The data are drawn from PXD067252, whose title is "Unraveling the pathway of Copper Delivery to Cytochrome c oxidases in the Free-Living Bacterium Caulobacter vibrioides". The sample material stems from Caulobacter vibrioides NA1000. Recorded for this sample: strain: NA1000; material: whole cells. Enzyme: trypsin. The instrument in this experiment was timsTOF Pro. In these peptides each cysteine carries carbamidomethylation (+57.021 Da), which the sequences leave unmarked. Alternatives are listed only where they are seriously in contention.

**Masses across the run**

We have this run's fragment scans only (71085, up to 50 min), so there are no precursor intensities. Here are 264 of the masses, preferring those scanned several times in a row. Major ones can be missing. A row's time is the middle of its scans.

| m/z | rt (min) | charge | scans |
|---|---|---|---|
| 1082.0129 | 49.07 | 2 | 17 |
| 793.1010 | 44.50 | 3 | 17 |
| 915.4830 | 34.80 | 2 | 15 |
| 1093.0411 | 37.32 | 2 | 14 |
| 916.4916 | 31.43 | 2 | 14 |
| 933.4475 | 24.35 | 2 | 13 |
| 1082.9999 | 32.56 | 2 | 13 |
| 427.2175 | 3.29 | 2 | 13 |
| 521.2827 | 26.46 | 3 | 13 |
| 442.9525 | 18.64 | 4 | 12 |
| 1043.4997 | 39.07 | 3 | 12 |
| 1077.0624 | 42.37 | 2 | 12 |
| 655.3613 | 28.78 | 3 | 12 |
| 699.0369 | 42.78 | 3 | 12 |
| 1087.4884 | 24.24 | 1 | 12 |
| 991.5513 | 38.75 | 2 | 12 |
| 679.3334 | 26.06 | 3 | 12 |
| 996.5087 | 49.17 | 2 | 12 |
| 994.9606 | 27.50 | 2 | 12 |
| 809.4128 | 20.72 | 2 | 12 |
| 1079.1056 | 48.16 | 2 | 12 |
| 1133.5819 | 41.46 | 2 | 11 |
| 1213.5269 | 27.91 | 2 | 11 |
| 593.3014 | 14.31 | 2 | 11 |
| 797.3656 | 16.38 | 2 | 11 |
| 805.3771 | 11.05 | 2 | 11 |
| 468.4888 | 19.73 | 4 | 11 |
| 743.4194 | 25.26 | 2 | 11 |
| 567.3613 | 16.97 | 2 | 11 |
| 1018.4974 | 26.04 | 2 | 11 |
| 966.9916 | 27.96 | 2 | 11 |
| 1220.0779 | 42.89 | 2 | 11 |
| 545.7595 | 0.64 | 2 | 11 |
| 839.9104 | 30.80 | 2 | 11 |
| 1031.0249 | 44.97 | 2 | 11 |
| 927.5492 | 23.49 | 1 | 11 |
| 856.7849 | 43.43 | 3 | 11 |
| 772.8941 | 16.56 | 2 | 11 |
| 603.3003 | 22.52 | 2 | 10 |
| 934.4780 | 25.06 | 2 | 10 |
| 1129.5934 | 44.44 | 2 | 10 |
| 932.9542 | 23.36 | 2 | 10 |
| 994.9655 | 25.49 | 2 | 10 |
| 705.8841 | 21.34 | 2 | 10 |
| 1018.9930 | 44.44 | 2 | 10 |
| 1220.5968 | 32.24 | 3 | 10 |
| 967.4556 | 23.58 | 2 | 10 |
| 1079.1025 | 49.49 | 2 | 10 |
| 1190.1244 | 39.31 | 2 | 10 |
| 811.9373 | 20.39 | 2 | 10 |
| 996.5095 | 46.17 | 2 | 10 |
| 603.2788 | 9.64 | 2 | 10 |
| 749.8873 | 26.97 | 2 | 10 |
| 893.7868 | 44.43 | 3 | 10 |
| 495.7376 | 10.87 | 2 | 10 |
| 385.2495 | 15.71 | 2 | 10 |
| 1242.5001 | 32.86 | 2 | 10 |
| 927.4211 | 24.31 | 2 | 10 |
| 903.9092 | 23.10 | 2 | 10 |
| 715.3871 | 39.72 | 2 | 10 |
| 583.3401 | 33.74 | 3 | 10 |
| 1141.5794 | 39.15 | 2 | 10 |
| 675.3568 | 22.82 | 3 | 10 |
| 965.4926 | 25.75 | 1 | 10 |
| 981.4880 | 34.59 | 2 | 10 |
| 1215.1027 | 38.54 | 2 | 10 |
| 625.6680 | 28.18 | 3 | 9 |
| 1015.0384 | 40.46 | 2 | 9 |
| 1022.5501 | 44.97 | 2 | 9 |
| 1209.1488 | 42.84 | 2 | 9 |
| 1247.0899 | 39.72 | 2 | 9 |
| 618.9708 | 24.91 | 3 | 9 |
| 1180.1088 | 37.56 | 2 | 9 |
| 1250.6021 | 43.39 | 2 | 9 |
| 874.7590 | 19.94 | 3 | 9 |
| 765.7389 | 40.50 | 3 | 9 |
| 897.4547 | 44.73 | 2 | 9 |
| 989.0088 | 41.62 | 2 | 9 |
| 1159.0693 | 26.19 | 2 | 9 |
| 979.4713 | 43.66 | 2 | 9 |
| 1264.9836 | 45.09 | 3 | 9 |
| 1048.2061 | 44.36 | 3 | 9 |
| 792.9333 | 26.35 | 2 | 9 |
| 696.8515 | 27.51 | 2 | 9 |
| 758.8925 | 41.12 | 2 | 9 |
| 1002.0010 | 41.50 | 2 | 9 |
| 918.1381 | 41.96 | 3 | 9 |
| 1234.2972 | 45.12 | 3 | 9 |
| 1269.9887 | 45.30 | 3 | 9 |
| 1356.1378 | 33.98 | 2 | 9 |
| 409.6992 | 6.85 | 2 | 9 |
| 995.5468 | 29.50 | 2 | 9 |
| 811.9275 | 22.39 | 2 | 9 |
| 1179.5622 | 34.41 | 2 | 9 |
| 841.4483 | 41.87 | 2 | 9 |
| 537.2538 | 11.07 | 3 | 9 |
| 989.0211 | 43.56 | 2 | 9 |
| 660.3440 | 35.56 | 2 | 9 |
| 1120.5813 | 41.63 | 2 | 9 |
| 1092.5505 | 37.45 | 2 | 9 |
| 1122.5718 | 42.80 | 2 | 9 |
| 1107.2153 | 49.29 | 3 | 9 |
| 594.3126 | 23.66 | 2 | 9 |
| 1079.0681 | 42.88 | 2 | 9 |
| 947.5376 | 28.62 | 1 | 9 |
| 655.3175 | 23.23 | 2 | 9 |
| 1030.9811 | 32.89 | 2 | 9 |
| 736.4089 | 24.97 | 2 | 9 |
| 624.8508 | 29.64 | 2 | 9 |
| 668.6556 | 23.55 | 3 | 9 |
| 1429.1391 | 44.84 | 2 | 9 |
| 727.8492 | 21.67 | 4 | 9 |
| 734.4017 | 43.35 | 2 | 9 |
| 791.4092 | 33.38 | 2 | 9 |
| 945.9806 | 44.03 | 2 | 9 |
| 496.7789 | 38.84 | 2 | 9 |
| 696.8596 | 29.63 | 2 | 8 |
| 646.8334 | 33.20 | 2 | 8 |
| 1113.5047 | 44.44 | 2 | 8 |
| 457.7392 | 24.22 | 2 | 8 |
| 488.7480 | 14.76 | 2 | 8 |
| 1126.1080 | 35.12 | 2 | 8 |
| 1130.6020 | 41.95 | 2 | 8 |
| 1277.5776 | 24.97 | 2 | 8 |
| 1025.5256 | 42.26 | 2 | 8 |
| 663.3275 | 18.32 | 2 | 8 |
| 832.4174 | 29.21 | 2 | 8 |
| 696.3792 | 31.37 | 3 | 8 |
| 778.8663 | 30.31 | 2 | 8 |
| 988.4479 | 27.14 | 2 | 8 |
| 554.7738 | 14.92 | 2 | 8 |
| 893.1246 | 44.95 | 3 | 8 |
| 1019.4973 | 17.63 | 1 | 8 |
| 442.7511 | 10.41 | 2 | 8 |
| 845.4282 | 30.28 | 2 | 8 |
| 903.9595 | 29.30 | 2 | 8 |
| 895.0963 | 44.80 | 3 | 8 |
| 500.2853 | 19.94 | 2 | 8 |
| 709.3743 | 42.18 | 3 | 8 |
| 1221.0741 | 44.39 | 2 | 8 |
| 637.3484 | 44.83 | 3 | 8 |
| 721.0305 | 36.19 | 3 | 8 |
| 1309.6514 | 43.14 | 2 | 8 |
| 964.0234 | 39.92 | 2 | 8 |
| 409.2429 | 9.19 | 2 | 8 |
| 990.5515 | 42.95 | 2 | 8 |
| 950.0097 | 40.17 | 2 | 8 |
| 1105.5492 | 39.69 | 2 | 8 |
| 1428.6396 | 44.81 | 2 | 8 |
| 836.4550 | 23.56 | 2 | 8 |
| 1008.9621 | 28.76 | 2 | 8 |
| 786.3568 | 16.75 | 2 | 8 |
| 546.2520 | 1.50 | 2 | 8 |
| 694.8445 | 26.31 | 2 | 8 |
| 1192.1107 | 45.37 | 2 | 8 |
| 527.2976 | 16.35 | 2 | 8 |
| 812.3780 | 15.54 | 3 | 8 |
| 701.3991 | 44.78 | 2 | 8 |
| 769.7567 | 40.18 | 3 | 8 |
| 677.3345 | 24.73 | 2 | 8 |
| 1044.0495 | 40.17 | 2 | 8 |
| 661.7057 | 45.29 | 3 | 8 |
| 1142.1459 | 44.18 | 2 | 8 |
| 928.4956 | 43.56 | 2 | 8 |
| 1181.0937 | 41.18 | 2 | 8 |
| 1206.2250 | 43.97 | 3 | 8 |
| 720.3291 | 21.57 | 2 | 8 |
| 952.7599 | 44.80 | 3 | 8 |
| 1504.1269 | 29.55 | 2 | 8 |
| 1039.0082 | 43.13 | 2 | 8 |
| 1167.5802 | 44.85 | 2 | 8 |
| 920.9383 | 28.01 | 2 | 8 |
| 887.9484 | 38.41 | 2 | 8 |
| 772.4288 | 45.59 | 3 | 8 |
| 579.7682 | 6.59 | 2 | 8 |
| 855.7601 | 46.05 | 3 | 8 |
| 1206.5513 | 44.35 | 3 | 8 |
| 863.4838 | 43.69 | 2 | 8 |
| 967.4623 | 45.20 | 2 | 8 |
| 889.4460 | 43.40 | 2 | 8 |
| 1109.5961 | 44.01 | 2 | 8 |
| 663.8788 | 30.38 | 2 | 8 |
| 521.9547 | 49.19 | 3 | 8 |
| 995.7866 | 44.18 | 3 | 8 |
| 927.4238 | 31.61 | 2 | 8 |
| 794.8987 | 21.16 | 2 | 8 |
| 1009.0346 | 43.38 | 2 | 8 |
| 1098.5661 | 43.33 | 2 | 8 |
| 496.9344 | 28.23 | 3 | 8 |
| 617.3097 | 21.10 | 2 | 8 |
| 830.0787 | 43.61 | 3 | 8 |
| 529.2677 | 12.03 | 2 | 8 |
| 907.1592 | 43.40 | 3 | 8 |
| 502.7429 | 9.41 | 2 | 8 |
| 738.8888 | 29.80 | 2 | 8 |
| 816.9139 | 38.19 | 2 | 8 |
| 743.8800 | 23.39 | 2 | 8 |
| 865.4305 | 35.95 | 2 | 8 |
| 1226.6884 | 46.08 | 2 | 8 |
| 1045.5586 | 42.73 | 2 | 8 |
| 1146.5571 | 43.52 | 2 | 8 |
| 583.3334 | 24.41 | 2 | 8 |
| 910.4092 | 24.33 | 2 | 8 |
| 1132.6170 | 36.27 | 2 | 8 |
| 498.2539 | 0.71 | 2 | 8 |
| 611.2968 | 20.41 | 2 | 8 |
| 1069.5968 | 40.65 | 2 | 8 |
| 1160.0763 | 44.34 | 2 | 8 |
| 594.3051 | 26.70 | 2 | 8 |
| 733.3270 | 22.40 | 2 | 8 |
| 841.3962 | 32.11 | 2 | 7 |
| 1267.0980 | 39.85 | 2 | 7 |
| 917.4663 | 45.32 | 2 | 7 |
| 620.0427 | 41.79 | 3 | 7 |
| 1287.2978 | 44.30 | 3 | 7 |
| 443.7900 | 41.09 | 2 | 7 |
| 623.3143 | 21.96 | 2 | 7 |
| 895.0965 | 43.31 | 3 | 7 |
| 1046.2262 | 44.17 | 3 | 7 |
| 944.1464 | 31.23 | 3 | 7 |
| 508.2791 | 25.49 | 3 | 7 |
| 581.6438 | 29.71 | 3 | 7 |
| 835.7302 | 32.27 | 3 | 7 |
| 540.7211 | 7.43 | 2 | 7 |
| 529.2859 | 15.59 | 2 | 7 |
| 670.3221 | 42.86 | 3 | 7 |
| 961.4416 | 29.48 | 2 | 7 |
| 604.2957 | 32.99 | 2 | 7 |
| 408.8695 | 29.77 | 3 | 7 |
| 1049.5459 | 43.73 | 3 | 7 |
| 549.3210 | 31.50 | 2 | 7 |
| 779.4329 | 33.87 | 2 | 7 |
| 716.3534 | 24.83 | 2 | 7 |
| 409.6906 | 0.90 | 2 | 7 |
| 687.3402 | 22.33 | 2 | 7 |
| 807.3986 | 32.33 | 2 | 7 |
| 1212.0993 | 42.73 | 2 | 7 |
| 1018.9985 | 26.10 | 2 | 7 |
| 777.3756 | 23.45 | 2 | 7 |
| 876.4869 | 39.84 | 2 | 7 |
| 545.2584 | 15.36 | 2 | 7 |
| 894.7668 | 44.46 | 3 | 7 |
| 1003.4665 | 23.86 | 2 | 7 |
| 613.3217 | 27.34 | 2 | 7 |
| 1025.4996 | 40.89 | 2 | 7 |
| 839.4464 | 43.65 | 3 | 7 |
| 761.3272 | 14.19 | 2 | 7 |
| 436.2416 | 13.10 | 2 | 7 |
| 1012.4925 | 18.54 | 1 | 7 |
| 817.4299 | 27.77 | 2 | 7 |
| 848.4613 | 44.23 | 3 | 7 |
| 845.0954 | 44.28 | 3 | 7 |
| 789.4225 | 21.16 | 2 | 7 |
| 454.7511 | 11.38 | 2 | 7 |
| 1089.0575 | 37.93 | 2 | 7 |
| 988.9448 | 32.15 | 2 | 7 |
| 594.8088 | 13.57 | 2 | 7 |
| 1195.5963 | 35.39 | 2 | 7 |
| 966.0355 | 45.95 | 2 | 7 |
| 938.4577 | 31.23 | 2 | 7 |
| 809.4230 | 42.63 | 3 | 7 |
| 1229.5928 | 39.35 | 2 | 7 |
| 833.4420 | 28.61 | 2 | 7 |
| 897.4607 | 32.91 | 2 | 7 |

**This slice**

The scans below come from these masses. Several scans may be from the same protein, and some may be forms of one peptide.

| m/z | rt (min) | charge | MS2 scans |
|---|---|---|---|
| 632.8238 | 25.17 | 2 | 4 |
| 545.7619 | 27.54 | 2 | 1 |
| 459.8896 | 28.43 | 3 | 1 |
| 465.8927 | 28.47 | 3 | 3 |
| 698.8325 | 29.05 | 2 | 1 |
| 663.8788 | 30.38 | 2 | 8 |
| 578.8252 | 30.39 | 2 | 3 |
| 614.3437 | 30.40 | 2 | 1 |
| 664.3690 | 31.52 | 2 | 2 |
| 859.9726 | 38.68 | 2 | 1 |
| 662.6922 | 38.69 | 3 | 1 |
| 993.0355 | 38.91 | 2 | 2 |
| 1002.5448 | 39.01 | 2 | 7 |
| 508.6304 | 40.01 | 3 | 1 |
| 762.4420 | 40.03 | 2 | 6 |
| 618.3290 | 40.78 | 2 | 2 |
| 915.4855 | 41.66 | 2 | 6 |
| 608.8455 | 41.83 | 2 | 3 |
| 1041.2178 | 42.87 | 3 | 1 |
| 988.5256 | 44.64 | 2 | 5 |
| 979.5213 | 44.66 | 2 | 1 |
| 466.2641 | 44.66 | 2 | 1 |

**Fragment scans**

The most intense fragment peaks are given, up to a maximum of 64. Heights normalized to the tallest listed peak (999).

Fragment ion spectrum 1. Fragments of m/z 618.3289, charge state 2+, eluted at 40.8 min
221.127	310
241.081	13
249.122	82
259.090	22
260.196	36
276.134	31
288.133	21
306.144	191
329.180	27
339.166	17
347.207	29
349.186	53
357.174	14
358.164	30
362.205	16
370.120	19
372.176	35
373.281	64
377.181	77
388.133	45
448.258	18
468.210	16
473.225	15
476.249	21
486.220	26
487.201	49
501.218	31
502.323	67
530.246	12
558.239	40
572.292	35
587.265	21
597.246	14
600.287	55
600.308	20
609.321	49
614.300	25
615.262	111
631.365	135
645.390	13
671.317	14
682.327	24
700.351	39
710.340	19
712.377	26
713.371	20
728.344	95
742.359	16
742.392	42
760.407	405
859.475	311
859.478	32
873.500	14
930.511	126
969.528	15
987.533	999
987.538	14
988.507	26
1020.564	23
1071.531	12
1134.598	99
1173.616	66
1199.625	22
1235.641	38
Possible identities:
  TFGAVEEEILK (prob. 0.99)
From: Alanine dehydrogenase (CCNA_03689, A0A0H3CC84)
Assigned peaks:
mz,ion
760.41,y_6
221.13,a_2
306.14,b_3
631.37,y_5
930.51,y_8
1134.60,y_10
249.12,b_2
377.18,b_4
502.32,y_4
373.28,y_3
349.19,a_4
487.20,internal VEEE
609.32,precursor-H2O^2
388.13,internal EEE
742.39,y_6-H2O
1235.64,precursor
260.20,y_2
372.18,internal EEI
859.48,y_7
276.13,internal FGA
501.22,internal EEEI
259.09,internal EE
476.25,b_5
288.13,b_3-H2O
448.26,a_5
969.53,y_9-H2O
987.54,y_9
357.17,internal GAVE
241.08,internal EE-H2O
1071.53,b_10-H2O

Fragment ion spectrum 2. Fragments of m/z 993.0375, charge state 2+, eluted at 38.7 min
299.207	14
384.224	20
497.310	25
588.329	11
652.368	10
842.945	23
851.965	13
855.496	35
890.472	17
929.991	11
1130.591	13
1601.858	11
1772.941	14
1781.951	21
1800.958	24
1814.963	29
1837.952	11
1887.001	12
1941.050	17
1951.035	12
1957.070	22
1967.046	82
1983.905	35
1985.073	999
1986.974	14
Possible identities:
  GLNVLNGELT[Dehydrated]HPAVAEALGK (prob. 0.25)
  GLNVLNGE[Dehydrated]LTHPAVAEALGK (prob. 0.10)
The doubt is over which residue is modified.
From: Alanine dehydrogenase (CCNA_03689, A0A0H3CC84), if the peptide is right
Assigned peaks for the first candidate:
mz,ion
1985.07,precursor
855.50,y_9
1814.96,y_18
497.31,b_5
1781.95,b_18
384.22,b_4
299.21,y_3-H2O
1130.59,b_11
588.33,y_6
1601.86,y_16

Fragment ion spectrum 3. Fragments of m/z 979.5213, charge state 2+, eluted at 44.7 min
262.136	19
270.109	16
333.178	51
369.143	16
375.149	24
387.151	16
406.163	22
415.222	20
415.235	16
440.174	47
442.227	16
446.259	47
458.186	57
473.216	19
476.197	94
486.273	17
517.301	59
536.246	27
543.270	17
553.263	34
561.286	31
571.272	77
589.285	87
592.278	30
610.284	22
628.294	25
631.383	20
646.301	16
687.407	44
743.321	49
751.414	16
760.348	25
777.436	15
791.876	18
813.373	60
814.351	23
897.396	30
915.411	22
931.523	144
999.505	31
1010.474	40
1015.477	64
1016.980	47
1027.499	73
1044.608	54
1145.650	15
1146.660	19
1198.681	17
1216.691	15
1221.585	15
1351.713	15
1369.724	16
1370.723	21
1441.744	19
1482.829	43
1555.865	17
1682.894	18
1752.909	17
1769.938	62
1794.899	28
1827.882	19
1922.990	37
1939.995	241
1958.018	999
Possible identities:
  TSSEALGNAT[Dehydrated]LPFGLALADK (prob. 0.55)
  TSSE[Dehydrated]ALGNATLPFGLALADK (prob. 0.05)
The doubt is over which residue is modified.
From: Alanine dehydrogenase (CCNA_03689, A0A0H3CC84), if the peptide is right
Assigned peaks for the first candidate:
mz,ion
1958.02,precursor
931.52,y_9
476.20,b_5
589.29,b_6
571.27,b_6-H2O
1027.50,b_11
1769.94,y_18
813.37,b_9-H2O
517.30,y_5
458.19,b_5-H2O
1044.61,y_10
333.18,y_3
743.32,b_8-NH3
446.26,y_4
687.41,y_7
1482.83,y_15
1010.47,b_11-NH3
999.51,a_11
561.29,a_6
897.40,b_10-NH3
1794.90,b_19-NH3
760.35,b_8
628.29,b_7-H2O
375.15,internal SSEA
814.35,b_9-NH3
1370.72,y_14 M+1
1441.74,b_15
262.14,y_2
1682.89,y_17
1752.91,y_18-NH3
1198.68,y_12
486.27,internal PFGLA
415.24,internal LPFG
646.30,b_7
1369.72,y_14
387.15,b_4-H2O
777.44,y_16^2
1351.71,y_14-H2O

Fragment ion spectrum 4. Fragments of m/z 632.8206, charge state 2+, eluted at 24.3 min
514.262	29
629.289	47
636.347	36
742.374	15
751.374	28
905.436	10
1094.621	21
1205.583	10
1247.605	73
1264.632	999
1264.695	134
Possible identities:
  RELDDLYQGR (prob. 0.90)
From: Alanine dehydrogenase (CCNA_03689, A0A0H3CC84)
Assigned peaks:
mz,ion
1264.63,precursor
629.29,b_5
636.35,y_5
514.26,b_4
751.37,y_6
742.37,b_6
905.44,b_7

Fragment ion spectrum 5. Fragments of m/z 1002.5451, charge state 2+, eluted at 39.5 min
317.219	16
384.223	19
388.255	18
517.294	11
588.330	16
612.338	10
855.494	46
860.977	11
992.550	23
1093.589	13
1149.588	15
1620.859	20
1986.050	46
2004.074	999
Possible identities:
  GLNVLN[Deamidated]GELTHPAVAEALGK (prob. 0.90)
From: Alanine dehydrogenase (CCNA_03689, A0A0H3CC84)
Assigned peaks:
mz,ion
2004.07,precursor
855.49,y_9
992.55,y_10
1620.86,y_16
384.22,b_4
388.26,y_4
588.33,y_6
317.22,y_3
1149.59,b_11
1093.59,y_11
517.29,y_5
612.34,b_6

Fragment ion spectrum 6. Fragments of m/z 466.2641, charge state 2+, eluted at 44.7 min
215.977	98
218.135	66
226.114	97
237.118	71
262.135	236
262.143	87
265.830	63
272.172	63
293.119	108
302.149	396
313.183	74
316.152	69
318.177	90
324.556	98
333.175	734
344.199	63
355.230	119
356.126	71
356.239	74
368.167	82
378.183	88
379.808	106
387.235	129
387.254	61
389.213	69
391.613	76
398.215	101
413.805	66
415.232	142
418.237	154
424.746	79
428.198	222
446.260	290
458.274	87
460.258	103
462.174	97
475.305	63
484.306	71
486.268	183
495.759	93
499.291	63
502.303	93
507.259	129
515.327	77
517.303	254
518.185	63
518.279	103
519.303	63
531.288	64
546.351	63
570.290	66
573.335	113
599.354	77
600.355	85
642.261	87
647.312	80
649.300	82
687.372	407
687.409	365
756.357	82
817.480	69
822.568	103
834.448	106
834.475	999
Possible identities:
  PFGLALADK (prob. 0.99)
From: Alanine dehydrogenase (CCNA_03689, A0A0H3CC84)
Assigned peaks:
mz,ion
834.48,y_8
333.18,y_3
302.15,b_3
687.41,y_7
446.26,y_4
517.30,y_5
486.27,b_5
415.23,b_4
262.14,y_2
458.27,a_5
599.35,b_6
316.15,y_3-NH3
344.20,y_7^2
499.29,y_5-H2O

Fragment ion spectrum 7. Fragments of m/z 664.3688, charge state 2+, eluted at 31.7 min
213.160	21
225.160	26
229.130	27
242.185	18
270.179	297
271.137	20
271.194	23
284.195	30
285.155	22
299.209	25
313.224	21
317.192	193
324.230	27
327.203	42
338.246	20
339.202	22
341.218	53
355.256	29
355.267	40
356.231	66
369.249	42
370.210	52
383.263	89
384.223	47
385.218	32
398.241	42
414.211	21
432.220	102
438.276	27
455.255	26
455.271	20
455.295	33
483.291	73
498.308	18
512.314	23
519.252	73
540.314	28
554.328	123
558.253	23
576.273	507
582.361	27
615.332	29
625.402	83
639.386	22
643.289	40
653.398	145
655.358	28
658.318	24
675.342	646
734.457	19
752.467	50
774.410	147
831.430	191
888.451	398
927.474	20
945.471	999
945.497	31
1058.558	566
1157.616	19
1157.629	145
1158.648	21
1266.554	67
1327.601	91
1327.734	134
Possible identities:
  VAVLGGGVVGSN[Deamidated]AAR (prob. 0.99)
From: Alanine dehydrogenase (CCNA_03689, A0A0H3CC84)
Assigned peaks:
mz,ion
945.47,y_11
675.34,y_7
1058.56,y_12
576.27,y_6
888.45,y_10
270.18,b_3
317.19,y_3
831.43,y_9
774.41,y_8
1157.63,y_13
653.40,b_8
1327.73,precursor
554.33,b_7
432.22,y_4
383.26,b_4
625.40,a_8
519.25,y_5
341.22,internal AVLG
752.47,b_9
327.20,internal VLGG
284.20,internal AVL
655.36,precursor-H2O^2
229.13,y_2-NH3
658.32,y_7-NH3
285.16,internal LGGG
213.16,internal VL
414.21,y_4-H2O
734.46,b_9-H2O
242.19,a_3

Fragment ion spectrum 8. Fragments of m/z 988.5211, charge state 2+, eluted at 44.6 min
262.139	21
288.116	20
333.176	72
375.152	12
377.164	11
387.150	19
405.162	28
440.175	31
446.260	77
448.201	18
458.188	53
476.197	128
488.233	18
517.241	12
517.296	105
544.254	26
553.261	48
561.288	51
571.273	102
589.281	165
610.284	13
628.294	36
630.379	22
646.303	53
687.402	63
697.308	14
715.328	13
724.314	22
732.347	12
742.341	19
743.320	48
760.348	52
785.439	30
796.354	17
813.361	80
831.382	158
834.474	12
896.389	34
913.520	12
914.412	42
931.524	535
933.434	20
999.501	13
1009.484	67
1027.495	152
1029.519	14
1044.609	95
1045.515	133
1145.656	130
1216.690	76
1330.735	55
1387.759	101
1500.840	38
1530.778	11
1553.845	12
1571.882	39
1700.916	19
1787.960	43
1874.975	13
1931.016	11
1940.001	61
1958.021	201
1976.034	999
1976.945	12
Relative to scan 6, the neutral mass is about 1044.51 Da heavier. The peaks in common include scan 6's y_2, y_3, y_4, y_5, y_7 and y_8. Moved by the same mass: scan 6's b_5 to 1530.78 (b_16 here).
Possible identities:
  TSSEALGNATLPFGLALADK (prob. 0.99)
From: Alanine dehydrogenase (CCNA_03689, A0A0H3CC84)
Assigned peaks:
mz,ion
1976.03,precursor
931.52,y_9
589.28,b_6
831.38,b_9
1027.50,b_11-H2O
1045.52,b_11
1145.66,y_11
476.20,b_5
517.30,y_5
571.27,b_6-H2O
1387.76,y_14
1044.61,y_10
446.26,y_4
1216.69,y_12
333.18,y_3
687.40,y_7
1330.74,y_13
458.19,b_5-H2O
646.30,b_7
760.35,b_8
561.29,a_6
743.32,b_8-NH3
1787.96,y_18
914.41,b_10-H2O
1571.88,y_16
1500.84,y_15
628.29,b_7-H2O
405.16,b_4
630.38,y_6
262.14,y_2
288.12,internal SEA
742.34,b_8-H2O
1700.92,y_17
387.15,b_4-H2O
448.20,a_5
1874.98,y_19
834.47,y_8
913.52,y_9-H2O
375.15,internal SSEA
732.35,a_8
377.16,a_4
1530.78,b_16

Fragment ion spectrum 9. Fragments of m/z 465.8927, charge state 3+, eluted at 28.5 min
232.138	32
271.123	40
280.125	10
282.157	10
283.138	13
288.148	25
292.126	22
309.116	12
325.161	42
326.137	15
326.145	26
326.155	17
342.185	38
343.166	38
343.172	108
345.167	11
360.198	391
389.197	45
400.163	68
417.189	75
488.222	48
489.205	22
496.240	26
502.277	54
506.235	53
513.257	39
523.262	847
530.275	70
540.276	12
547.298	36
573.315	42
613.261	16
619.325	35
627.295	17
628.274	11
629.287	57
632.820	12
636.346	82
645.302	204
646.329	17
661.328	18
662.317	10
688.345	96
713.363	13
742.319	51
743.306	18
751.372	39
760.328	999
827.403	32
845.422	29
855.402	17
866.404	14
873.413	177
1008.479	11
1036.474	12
Against scan 4, this peptide measures about 131.03 Da heavier. Shared peaks include scan 4's y_5 and y_6. Shifted by that mass: that scan's b_4 to 645.30 (b_5 here), b_5 to 760.33 (b_6 here), b_6 to 873.41 (b_7 here), b_7 to 1036.47 (b_8 here).
Possible identities:
  MRELDDLYQGR (prob. 0.99)
From: Alanine dehydrogenase (CCNA_03689, A0A0H3CC84)
Assigned peaks:
mz,ion
760.33,b_6
523.26,y_4
360.20,y_3
645.30,b_5
873.41,b_7
343.17,y_3-NH3
636.35,y_5
417.19,b_3
530.28,b_4
400.16,b_3-NH3
502.28,a_4
506.24,y_4-NH3
742.32,b_6-H2O
389.20,a_3
271.12,b_2-NH3
751.37,y_6
619.33,y_5-NH3
232.14,y_2
845.42,a_7
288.15,b_2
292.13,internal YQ
743.31,b_6-NH3
855.40,b_7-H2O
627.30,b_5-H2O
866.40,y_7
632.82,y_10^2
1036.47,b_8
628.27,b_5-NH3
1008.48,a_8

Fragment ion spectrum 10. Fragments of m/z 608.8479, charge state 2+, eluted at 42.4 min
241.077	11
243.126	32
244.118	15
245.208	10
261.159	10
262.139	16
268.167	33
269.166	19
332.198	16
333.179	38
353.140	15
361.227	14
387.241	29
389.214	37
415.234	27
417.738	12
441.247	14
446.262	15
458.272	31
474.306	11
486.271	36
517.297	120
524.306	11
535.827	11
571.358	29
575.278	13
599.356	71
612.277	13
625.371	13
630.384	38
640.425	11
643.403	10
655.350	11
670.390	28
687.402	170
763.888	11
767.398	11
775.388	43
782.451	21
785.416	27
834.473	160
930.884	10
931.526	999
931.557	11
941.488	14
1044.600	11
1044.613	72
Relative to scan 6, the neutral mass is about 285.17 Da heavier. The peaks in common include scan 6's y_2, y_3, y_4, y_5, y_7 and y_8.
Possible identities:
  ATLPFGLALADK (prob. 0.99)
From: Alanine dehydrogenase (CCNA_03689, A0A0H3CC84)
Assigned peaks:
mz,ion
931.53,y_9
687.40,y_7
834.47,y_8
517.30,y_5
1044.61,y_10
599.36,internal PFGLAL
630.38,y_6
333.18,y_3
486.27,internal PFGLA
268.17,b_3-H2O
415.23,internal LPFG
262.14,y_2
446.26,y_4
417.74,y_8^2

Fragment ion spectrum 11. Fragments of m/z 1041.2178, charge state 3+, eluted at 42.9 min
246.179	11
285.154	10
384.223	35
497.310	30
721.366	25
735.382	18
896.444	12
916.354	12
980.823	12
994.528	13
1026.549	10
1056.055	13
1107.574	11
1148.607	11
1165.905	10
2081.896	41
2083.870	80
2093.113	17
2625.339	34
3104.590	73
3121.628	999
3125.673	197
Possible identities:
  GLNVLNGELTHPAVAEALGKTSIDPYGAWK (prob. 0.60)
From: Alanine dehydrogenase (CCNA_03689, A0A0H3CC84), if the peptide is right
Assigned peaks:
mz,ion
3121.63,precursor
384.22,b_4
2625.34,y_25
497.31,b_5
721.37,y_6
735.38,b_15-NH3^2
2093.11,y_20-H2O
1056.06,y_20^2
994.53,b_10-NH3
1148.61,b_11
285.15,b_3

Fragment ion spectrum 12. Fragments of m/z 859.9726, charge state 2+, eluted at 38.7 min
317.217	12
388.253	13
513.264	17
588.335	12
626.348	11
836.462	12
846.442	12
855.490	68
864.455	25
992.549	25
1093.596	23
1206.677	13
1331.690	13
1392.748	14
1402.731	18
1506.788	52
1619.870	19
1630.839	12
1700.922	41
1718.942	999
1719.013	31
Against scan 5, the neutral mass is about 285.14 Da lighter. The peaks in common include scan 5's y_3, y_4, y_6, y_9, y_10 and y_11. Moved by the same mass: scan 5's b_11 to 864.46 (b_8 here).
Possible identities:
  VLNGELTHPAVAEALGK (prob. 0.99)
From: Alanine dehydrogenase (CCNA_03689, A0A0H3CC84)
Assigned peaks:
mz,ion
1718.94,precursor
855.49,y_9
1506.79,y_15
864.46,b_8
992.55,y_10
1093.60,y_11
1619.87,y_16
1402.73,b_14
513.26,b_5
1392.75,y_14
388.25,y_4
1331.69,b_13
1206.68,y_12
588.34,y_6
846.44,b_8-H2O
836.46,a_8
317.22,y_3
626.35,b_6

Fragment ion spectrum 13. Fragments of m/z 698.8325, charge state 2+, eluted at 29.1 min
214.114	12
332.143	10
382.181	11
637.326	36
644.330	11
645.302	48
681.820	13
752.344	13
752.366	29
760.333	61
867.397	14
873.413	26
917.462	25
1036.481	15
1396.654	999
Compared with scan 9, this peptide measures about 0.99 Da heavier. The peaks in common include scan 9's b_5, b_6, b_7 and b_8. Moved by the same mass: that scan's y_5 to 637.33, y_6 to 752.37, y_7 to 867.40.
Possible identities:
  MRELDDLYQ[Deamidated]GR (prob. 0.95)
From: Alanine dehydrogenase (CCNA_03689, A0A0H3CC84)
Assigned peaks:
mz,ion
1396.65,precursor
760.33,b_6
645.30,b_5
637.33,y_5
752.37,y_6
873.41,b_7
1036.48,b_8
867.40,y_7

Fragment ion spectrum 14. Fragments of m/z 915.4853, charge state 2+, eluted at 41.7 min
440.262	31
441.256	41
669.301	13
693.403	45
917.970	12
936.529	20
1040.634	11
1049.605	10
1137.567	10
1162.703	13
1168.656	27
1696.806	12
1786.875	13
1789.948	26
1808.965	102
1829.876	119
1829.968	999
Possible identities:
  HN[Deamidated]GGMGLLLSGVPGVPPAR (prob. 0.80)
From: Alanine dehydrogenase (CCNA_03689, A0A0H3CC84), if the peptide is right
Assigned peaks:
mz,ion
1829.97,precursor
693.40,y_7
440.26,y_4
936.53,y_10
1162.70,y_12
1137.57,b_12
1049.61,y_11

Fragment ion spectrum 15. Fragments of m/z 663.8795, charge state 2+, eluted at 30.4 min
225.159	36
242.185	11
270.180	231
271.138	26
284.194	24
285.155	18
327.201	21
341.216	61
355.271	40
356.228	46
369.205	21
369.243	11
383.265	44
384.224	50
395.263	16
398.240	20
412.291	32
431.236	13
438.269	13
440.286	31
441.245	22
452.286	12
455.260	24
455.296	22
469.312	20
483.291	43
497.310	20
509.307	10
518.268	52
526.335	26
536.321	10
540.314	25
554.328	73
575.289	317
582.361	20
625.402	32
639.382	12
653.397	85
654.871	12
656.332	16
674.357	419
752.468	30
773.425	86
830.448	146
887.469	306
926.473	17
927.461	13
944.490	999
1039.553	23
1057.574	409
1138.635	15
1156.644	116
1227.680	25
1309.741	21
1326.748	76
Compared with scan 7, this peptide measures about 0.98 Da lighter. Recurring here: that scan's b_3, b_4, b_7, b_8 and b_9. Moved by the same mass: scan 7's y_4 to 431.24, y_5 to 518.27, y_6 to 575.29, y_7 to 674.36, y_8 to 773.43.
Possible identities:
  VAVLGGGVVGSNAAR (prob. 0.99)
From: Alanine dehydrogenase (CCNA_03689, A0A0H3CC84)
Assigned peaks:
mz,ion
944.49,y_11
674.36,y_7
1057.57,y_12
575.29,y_6
887.47,y_10
270.18,b_3
830.45,y_9
1156.64,y_13
773.43,y_8
653.40,b_8
1326.75,precursor
554.33,b_7
341.22,internal AVLG
518.27,y_5
383.27,b_4
355.27,a_4
412.29,a_5
625.40,a_8
440.29,b_5
752.47,b_9
526.34,a_7
271.14,internal GGGV
1227.68,y_14
327.20,internal VLGG
469.31,a_6
497.31,b_6
285.16,internal LGGG
926.47,y_11-H2O
1138.64,y_13-H2O
431.24,y_4
927.46,y_11-NH3
654.87,precursor-H2O^2
242.19,a_3
536.32,b_7-H2O

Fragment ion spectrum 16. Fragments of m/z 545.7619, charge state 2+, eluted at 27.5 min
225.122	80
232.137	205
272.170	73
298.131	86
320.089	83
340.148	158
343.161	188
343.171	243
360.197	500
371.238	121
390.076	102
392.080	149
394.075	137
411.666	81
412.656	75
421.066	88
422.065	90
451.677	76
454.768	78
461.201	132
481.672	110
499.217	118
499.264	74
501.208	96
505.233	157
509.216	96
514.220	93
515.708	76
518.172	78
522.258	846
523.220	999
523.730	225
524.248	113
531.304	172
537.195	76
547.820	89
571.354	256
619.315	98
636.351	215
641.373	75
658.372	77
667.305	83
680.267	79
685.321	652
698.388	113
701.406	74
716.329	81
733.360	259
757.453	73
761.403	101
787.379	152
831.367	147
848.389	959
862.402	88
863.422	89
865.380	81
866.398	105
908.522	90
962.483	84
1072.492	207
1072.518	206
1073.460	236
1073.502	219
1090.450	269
Relative to scan 9, this peptide measures about 305.15 Da lighter. Shared peaks include that scan's y_2, y_3 and y_5.
Possible identities:
  ELDD[Dehydrated]LYQGR (prob. 0.90)
From: Alanine dehydrogenase (CCNA_03689, A0A0H3CC84)
Assigned peaks:
mz,ion
848.39,y_7
360.20,y_3
733.36,y_6
343.17,y_3-NH3
636.35,y_5
232.14,y_2
340.15,b_3-H2O
831.37,y_7-NH3
619.32,y_5-NH3
716.33,y_6-NH3
225.12,b_2-H2O

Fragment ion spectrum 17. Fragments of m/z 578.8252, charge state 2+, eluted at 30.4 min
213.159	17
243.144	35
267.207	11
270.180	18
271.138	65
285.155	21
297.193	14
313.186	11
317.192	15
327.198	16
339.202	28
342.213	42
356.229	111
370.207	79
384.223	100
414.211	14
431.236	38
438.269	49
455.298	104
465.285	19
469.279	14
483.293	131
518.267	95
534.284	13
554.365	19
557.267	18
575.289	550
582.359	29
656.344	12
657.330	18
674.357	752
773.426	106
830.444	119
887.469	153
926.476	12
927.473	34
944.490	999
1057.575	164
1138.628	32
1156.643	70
Against scan 15, this peptide measures about 170.11 Da lighter. The peaks in common include scan 15's y_5, y_6, y_7, y_8, y_9, y_10, y_11 and y_12. Moved by the same mass: scan 15's b_4 to 213.16 (b_2 here), b_5 to 270.18 (b_3 here), b_6 to 327.20 (b_4 here), b_7 to 384.22 (b_5 here), b_8 to 483.29 (b_6 here).
Possible identities:
  VLGGGVVGSNAAR (prob. 0.99)
From: Alanine dehydrogenase (CCNA_03689, A0A0H3CC84)
Assigned peaks:
mz,ion
944.49,y_11
674.36,y_7
575.29,y_6
1057.58,y_12
887.47,y_10
483.29,b_6
830.44,y_9
356.23,a_5
773.43,y_8
455.30,a_6
384.22,b_5
518.27,y_5
1156.64,precursor
271.14,internal GGGV
431.24,y_4
927.47,y_11-NH3
582.36,b_7
285.16,internal LGGG
465.29,b_6-H2O
554.37,a_7
270.18,b_3
657.33,y_7-NH3
213.16,b_2
327.20,b_4
317.19,y_3
414.21,y_4-NH3
656.34,y_7-H2O
926.48,y_11-H2O
313.19,internal GGVV

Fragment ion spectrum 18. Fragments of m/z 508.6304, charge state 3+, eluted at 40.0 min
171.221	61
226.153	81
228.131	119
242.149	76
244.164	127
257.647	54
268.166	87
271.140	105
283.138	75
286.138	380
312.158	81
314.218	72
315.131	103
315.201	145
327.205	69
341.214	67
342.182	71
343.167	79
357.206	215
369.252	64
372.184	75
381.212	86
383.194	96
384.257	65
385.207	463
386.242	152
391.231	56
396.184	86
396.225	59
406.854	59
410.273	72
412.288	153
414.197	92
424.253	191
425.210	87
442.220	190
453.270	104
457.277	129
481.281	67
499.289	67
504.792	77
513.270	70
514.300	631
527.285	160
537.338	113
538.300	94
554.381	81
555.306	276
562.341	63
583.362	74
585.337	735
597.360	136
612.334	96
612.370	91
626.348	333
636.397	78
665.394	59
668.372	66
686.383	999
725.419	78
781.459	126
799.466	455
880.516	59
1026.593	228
Possible identities:
  ADVVIGAVLTAGAAAPK (prob. 0.99)
From: Alanine dehydrogenase (CCNA_03689, A0A0H3CC84)
Assigned peaks:
mz,ion
686.38,y_8
585.34,y_7
514.30,y_6
385.21,b_4
799.47,y_9
286.14,b_3
626.35,b_7
555.31,b_6
1026.59,y_12
386.24,y_4
315.20,y_3
457.28,y_5
244.16,y_2
781.46,y_9-H2O
271.14,internal AGAA
226.15,y_2-H2O
725.42,b_8
504.79,y_12-H2O^2
242.15,internal IGA
668.37,y_8-H2O
369.25,internal VVIG
880.52,y_10-H2O
391.23,y_9-H2O^2

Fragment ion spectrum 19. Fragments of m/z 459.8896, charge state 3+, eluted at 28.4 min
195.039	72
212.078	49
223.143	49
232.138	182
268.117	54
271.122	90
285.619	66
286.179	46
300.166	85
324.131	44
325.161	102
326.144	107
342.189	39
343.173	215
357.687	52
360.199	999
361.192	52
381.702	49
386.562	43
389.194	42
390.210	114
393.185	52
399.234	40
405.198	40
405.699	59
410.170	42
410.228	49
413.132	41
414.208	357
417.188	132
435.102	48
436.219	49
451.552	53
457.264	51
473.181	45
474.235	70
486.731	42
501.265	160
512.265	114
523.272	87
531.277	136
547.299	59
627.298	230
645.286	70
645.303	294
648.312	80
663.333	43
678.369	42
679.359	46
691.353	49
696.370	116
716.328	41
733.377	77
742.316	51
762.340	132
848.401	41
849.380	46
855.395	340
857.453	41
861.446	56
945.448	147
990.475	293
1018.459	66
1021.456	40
Compared with scan 9, the neutral mass is about 18.01 Da lighter. Shared peaks include that scan's b_3, b_5, y_2, y_3 and y_4. Moved by the same mass: that scan's b_6 to 742.32, b_7 to 855.40, b_8 to 1018.46, y_6 to 733.38, y_7 to 848.40.
Possible identities:
  MRELDD[Dehydrated]LYQGR (prob. 0.60)
  MRELD[Dehydrated]DLYQGR (prob. 0.15)
  MRE[Dehydrated]LDDLYQGR (prob. 0.10)
The doubt is over which residue is modified.
From: Alanine dehydrogenase (CCNA_03689, A0A0H3CC84)
Assigned peaks for the first candidate:
mz,ion
360.20,y_3
855.40,b_7
645.30,b_5
990.48,a_8
627.30,b_5-H2O
343.17,y_3-NH3
232.14,y_2
417.19,b_3
512.27,b_4-H2O
271.12,b_2-NH3
523.27,y_4
733.38,y_6
1018.46,b_8
742.32,b_6
389.19,a_3
716.33,y_6-NH3
848.40,y_7
399.23,internal REL
342.19,y_3-H2O

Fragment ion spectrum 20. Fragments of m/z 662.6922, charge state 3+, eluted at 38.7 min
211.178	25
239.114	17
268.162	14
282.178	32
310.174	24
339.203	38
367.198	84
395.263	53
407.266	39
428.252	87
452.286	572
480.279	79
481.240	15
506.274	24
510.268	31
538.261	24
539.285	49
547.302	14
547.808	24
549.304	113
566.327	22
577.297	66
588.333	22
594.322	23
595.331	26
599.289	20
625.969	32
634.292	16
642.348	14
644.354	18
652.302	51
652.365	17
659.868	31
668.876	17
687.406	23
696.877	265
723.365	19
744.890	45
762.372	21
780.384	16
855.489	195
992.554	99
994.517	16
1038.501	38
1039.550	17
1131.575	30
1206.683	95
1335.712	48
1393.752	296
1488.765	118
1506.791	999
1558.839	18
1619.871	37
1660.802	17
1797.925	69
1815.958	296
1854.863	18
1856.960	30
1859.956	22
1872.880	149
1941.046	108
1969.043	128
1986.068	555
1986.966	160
Compared with scan 5, this peptide measures about 18.02 Da lighter. Shared peaks include scan 5's y_6, y_9 and y_10. Shifted by that mass: scan 5's b_6 to 594.32, b_11 to 1131.58.
Possible identities:
  GLN[Ammonia-loss]VLNGELTHPAVAEALGK (prob. 0.70)
From: Alanine dehydrogenase (CCNA_03689, A0A0H3CC84), if the peptide is right
Assigned peaks:
mz,ion
1506.79,y_15
452.29,a_5
1986.07,precursor
1815.96,y_18
696.88,y_14^2
855.49,y_9
1488.77,y_15-H2O
992.55,y_10
1206.68,y_12
428.25,y_9^2
367.20,b_4
480.28,b_5
1797.93,y_18-H2O
577.30,b_6-NH3
539.29,internal PAVAEA
1335.71,y_13
744.89,y_15-H2O^2
339.20,a_4
1619.87,y_16
1131.58,b_11
595.33,y_12-NH3^2
310.17,internal LN[Ammonia-loss]V
594.32,b_6
687.41,y_7
588.33,y_6
566.33,a_6
762.37,b_8-H2O
239.11,internal TH
994.52,b_10
780.38,b_8
481.24,internal ELTH
547.30,y_11^2

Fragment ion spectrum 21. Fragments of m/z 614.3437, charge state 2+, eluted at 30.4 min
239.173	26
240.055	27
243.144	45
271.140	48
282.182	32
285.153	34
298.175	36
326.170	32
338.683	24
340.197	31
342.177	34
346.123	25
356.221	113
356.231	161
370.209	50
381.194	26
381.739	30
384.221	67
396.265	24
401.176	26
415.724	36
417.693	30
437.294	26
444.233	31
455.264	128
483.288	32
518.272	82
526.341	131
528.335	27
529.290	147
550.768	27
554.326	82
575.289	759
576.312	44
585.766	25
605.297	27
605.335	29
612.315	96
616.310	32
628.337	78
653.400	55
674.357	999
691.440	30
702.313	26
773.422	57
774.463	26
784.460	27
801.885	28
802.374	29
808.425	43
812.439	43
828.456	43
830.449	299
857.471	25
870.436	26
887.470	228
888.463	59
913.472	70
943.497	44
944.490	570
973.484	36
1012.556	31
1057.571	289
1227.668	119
Against scan 17, this peptide measures about 71.04 Da heavier. Shared peaks include scan 17's y_5, y_6, y_7, y_8, y_9, y_10, y_11 and y_12. Shifted by that mass: scan 17's b_5 to 455.26 (b_6 here), b_6 to 554.33 (b_7 here), b_7 to 653.40 (b_8 here).
Possible identities:
  AVLGGGVVGSNAAR (prob. 0.99)
From: Alanine dehydrogenase (CCNA_03689, A0A0H3CC84)
Assigned peaks:
mz,ion
674.36,y_7
575.29,y_6
944.49,y_11
830.45,y_9
1057.57,y_12
887.47,y_10
529.29,y_12^2
455.26,b_6
518.27,y_5
554.33,b_7
773.42,y_8
653.40,b_8
271.14,internal GGGV
812.44,y_9-H2O
415.72,y_9^2
285.15,internal LGGG
444.23,y_10^2
605.34,precursor-H2O^2
870.44,y_10-NH3

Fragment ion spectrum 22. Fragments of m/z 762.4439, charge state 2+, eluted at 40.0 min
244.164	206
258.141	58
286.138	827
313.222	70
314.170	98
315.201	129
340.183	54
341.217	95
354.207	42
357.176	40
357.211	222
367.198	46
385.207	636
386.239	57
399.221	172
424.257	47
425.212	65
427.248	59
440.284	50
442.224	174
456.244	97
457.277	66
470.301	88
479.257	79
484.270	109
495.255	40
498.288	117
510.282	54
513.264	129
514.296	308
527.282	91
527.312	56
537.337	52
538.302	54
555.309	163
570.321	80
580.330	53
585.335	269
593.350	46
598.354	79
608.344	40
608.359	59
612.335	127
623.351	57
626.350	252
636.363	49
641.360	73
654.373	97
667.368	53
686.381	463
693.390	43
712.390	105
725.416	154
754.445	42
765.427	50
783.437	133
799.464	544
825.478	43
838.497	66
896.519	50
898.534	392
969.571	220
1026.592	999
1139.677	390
The same neutral mass as scan 18, at another charge and at about the same time. Recurring here: scan 18's y_3, y_4, y_5, y_6, y_7, y_8, y_9 and y_12.
Possible identities:
  ADVVIGAVLTAGAAAPK (prob. 0.99)
From: Alanine dehydrogenase (CCNA_03689, A0A0H3CC84)
Assigned peaks:
mz,ion
1026.59,y_12
286.14,b_3
385.21,b_4
799.46,y_9
686.38,y_8
898.53,y_10
1139.68,y_13
514.30,y_6
585.34,y_7
626.35,b_7
357.21,a_4
969.57,y_11
244.16,y_2
555.31,b_6
725.42,b_8
315.20,y_3
498.29,b_5
314.17,internal DVV
341.22,internal VIGA
598.35,a_7
457.28,y_5
838.50,b_9
258.14,a_3
386.24,y_4
367.20,b_4-H2O
608.34,b_7-H2O

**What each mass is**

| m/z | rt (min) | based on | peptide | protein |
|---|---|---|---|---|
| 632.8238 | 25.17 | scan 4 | RELDDLYQGR | Alanine dehydrogenase (A0A0H3CC84) |
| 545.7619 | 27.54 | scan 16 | ELDD[Dehydrated]LYQGR | Alanine dehydrogenase (A0A0H3CC84) |
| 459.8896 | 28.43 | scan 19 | MRELDD[Dehydrated]LYQGR (site uncertain) | Alanine dehydrogenase (A0A0H3CC84) |
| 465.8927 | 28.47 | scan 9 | MRELDDLYQGR | Alanine dehydrogenase (A0A0H3CC84) |
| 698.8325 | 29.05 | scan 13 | MRELDDLYQ[Deamidated]GR | Alanine dehydrogenase (A0A0H3CC84) |
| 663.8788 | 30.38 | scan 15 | VAVLGGGVVGSNAAR | Alanine dehydrogenase (A0A0H3CC84) |
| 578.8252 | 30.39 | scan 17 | VLGGGVVGSNAAR | Alanine dehydrogenase (A0A0H3CC84) |
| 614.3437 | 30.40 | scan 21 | AVLGGGVVGSNAAR | Alanine dehydrogenase (A0A0H3CC84) |
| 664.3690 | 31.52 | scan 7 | VAVLGGGVVGSN[Deamidated]AAR | Alanine dehydrogenase (A0A0H3CC84) |
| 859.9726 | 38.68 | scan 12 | VLNGELTHPAVAEALGK | Alanine dehydrogenase (A0A0H3CC84) |
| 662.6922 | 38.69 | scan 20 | GLN[Ammonia-loss]VLNGELTHPAVAEALGK (uncertain) | Alanine dehydrogenase (A0A0H3CC84), if the peptide is right |
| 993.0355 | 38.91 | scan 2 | GLNVLNGELT[Dehydrated]HPAVAEALGK (only a guess) | Alanine dehydrogenase (A0A0H3CC84), if the peptide is right |
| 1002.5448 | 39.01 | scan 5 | GLNVLN[Deamidated]GELTHPAVAEALGK | Alanine dehydrogenase (A0A0H3CC84) |
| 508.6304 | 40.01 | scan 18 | ADVVIGAVLTAGAAAPK | Alanine dehydrogenase (A0A0H3CC84) |
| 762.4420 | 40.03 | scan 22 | ADVVIGAVLTAGAAAPK | Alanine dehydrogenase (A0A0H3CC84) |
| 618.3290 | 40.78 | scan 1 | TFGAVEEEILK | Alanine dehydrogenase (A0A0H3CC84) |
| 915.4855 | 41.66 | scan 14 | HN[Deamidated]GGMGLLLSGVPGVPPAR (uncertain) | Alanine dehydrogenase (A0A0H3CC84), if the peptide is right |
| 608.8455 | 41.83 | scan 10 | ATLPFGLALADK | Alanine dehydrogenase (A0A0H3CC84) |
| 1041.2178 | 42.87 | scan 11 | GLNVLNGELTHPAVAEALGKTSIDPYGAWK (uncertain) | Alanine dehydrogenase (A0A0H3CC84), if the peptide is right |
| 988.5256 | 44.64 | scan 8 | TSSEALGNATLPFGLALADK | Alanine dehydrogenase (A0A0H3CC84) |
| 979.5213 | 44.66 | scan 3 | TSSEALGNAT[Dehydrated]LPFGLALADK (uncertain) | Alanine dehydrogenase (A0A0H3CC84), if the peptide is right |
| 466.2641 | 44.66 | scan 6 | PFGLALADK | Alanine dehydrogenase (A0A0H3CC84) |

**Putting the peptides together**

- Scans 1, 4, 5, 6, 7, 8, 9, 10, 12, 13, 15, 16, 17, 18, 19, 21 and 22: 13 peptides of Alanine dehydrogenase (CCNA_03689, A0A0H3CC84). These scans cover residues 171-185, 204-214, 221-248, 308-327 and 341-360 of its 370 residues. Scans 2, 3, 11, 14 and 20 may belong here too.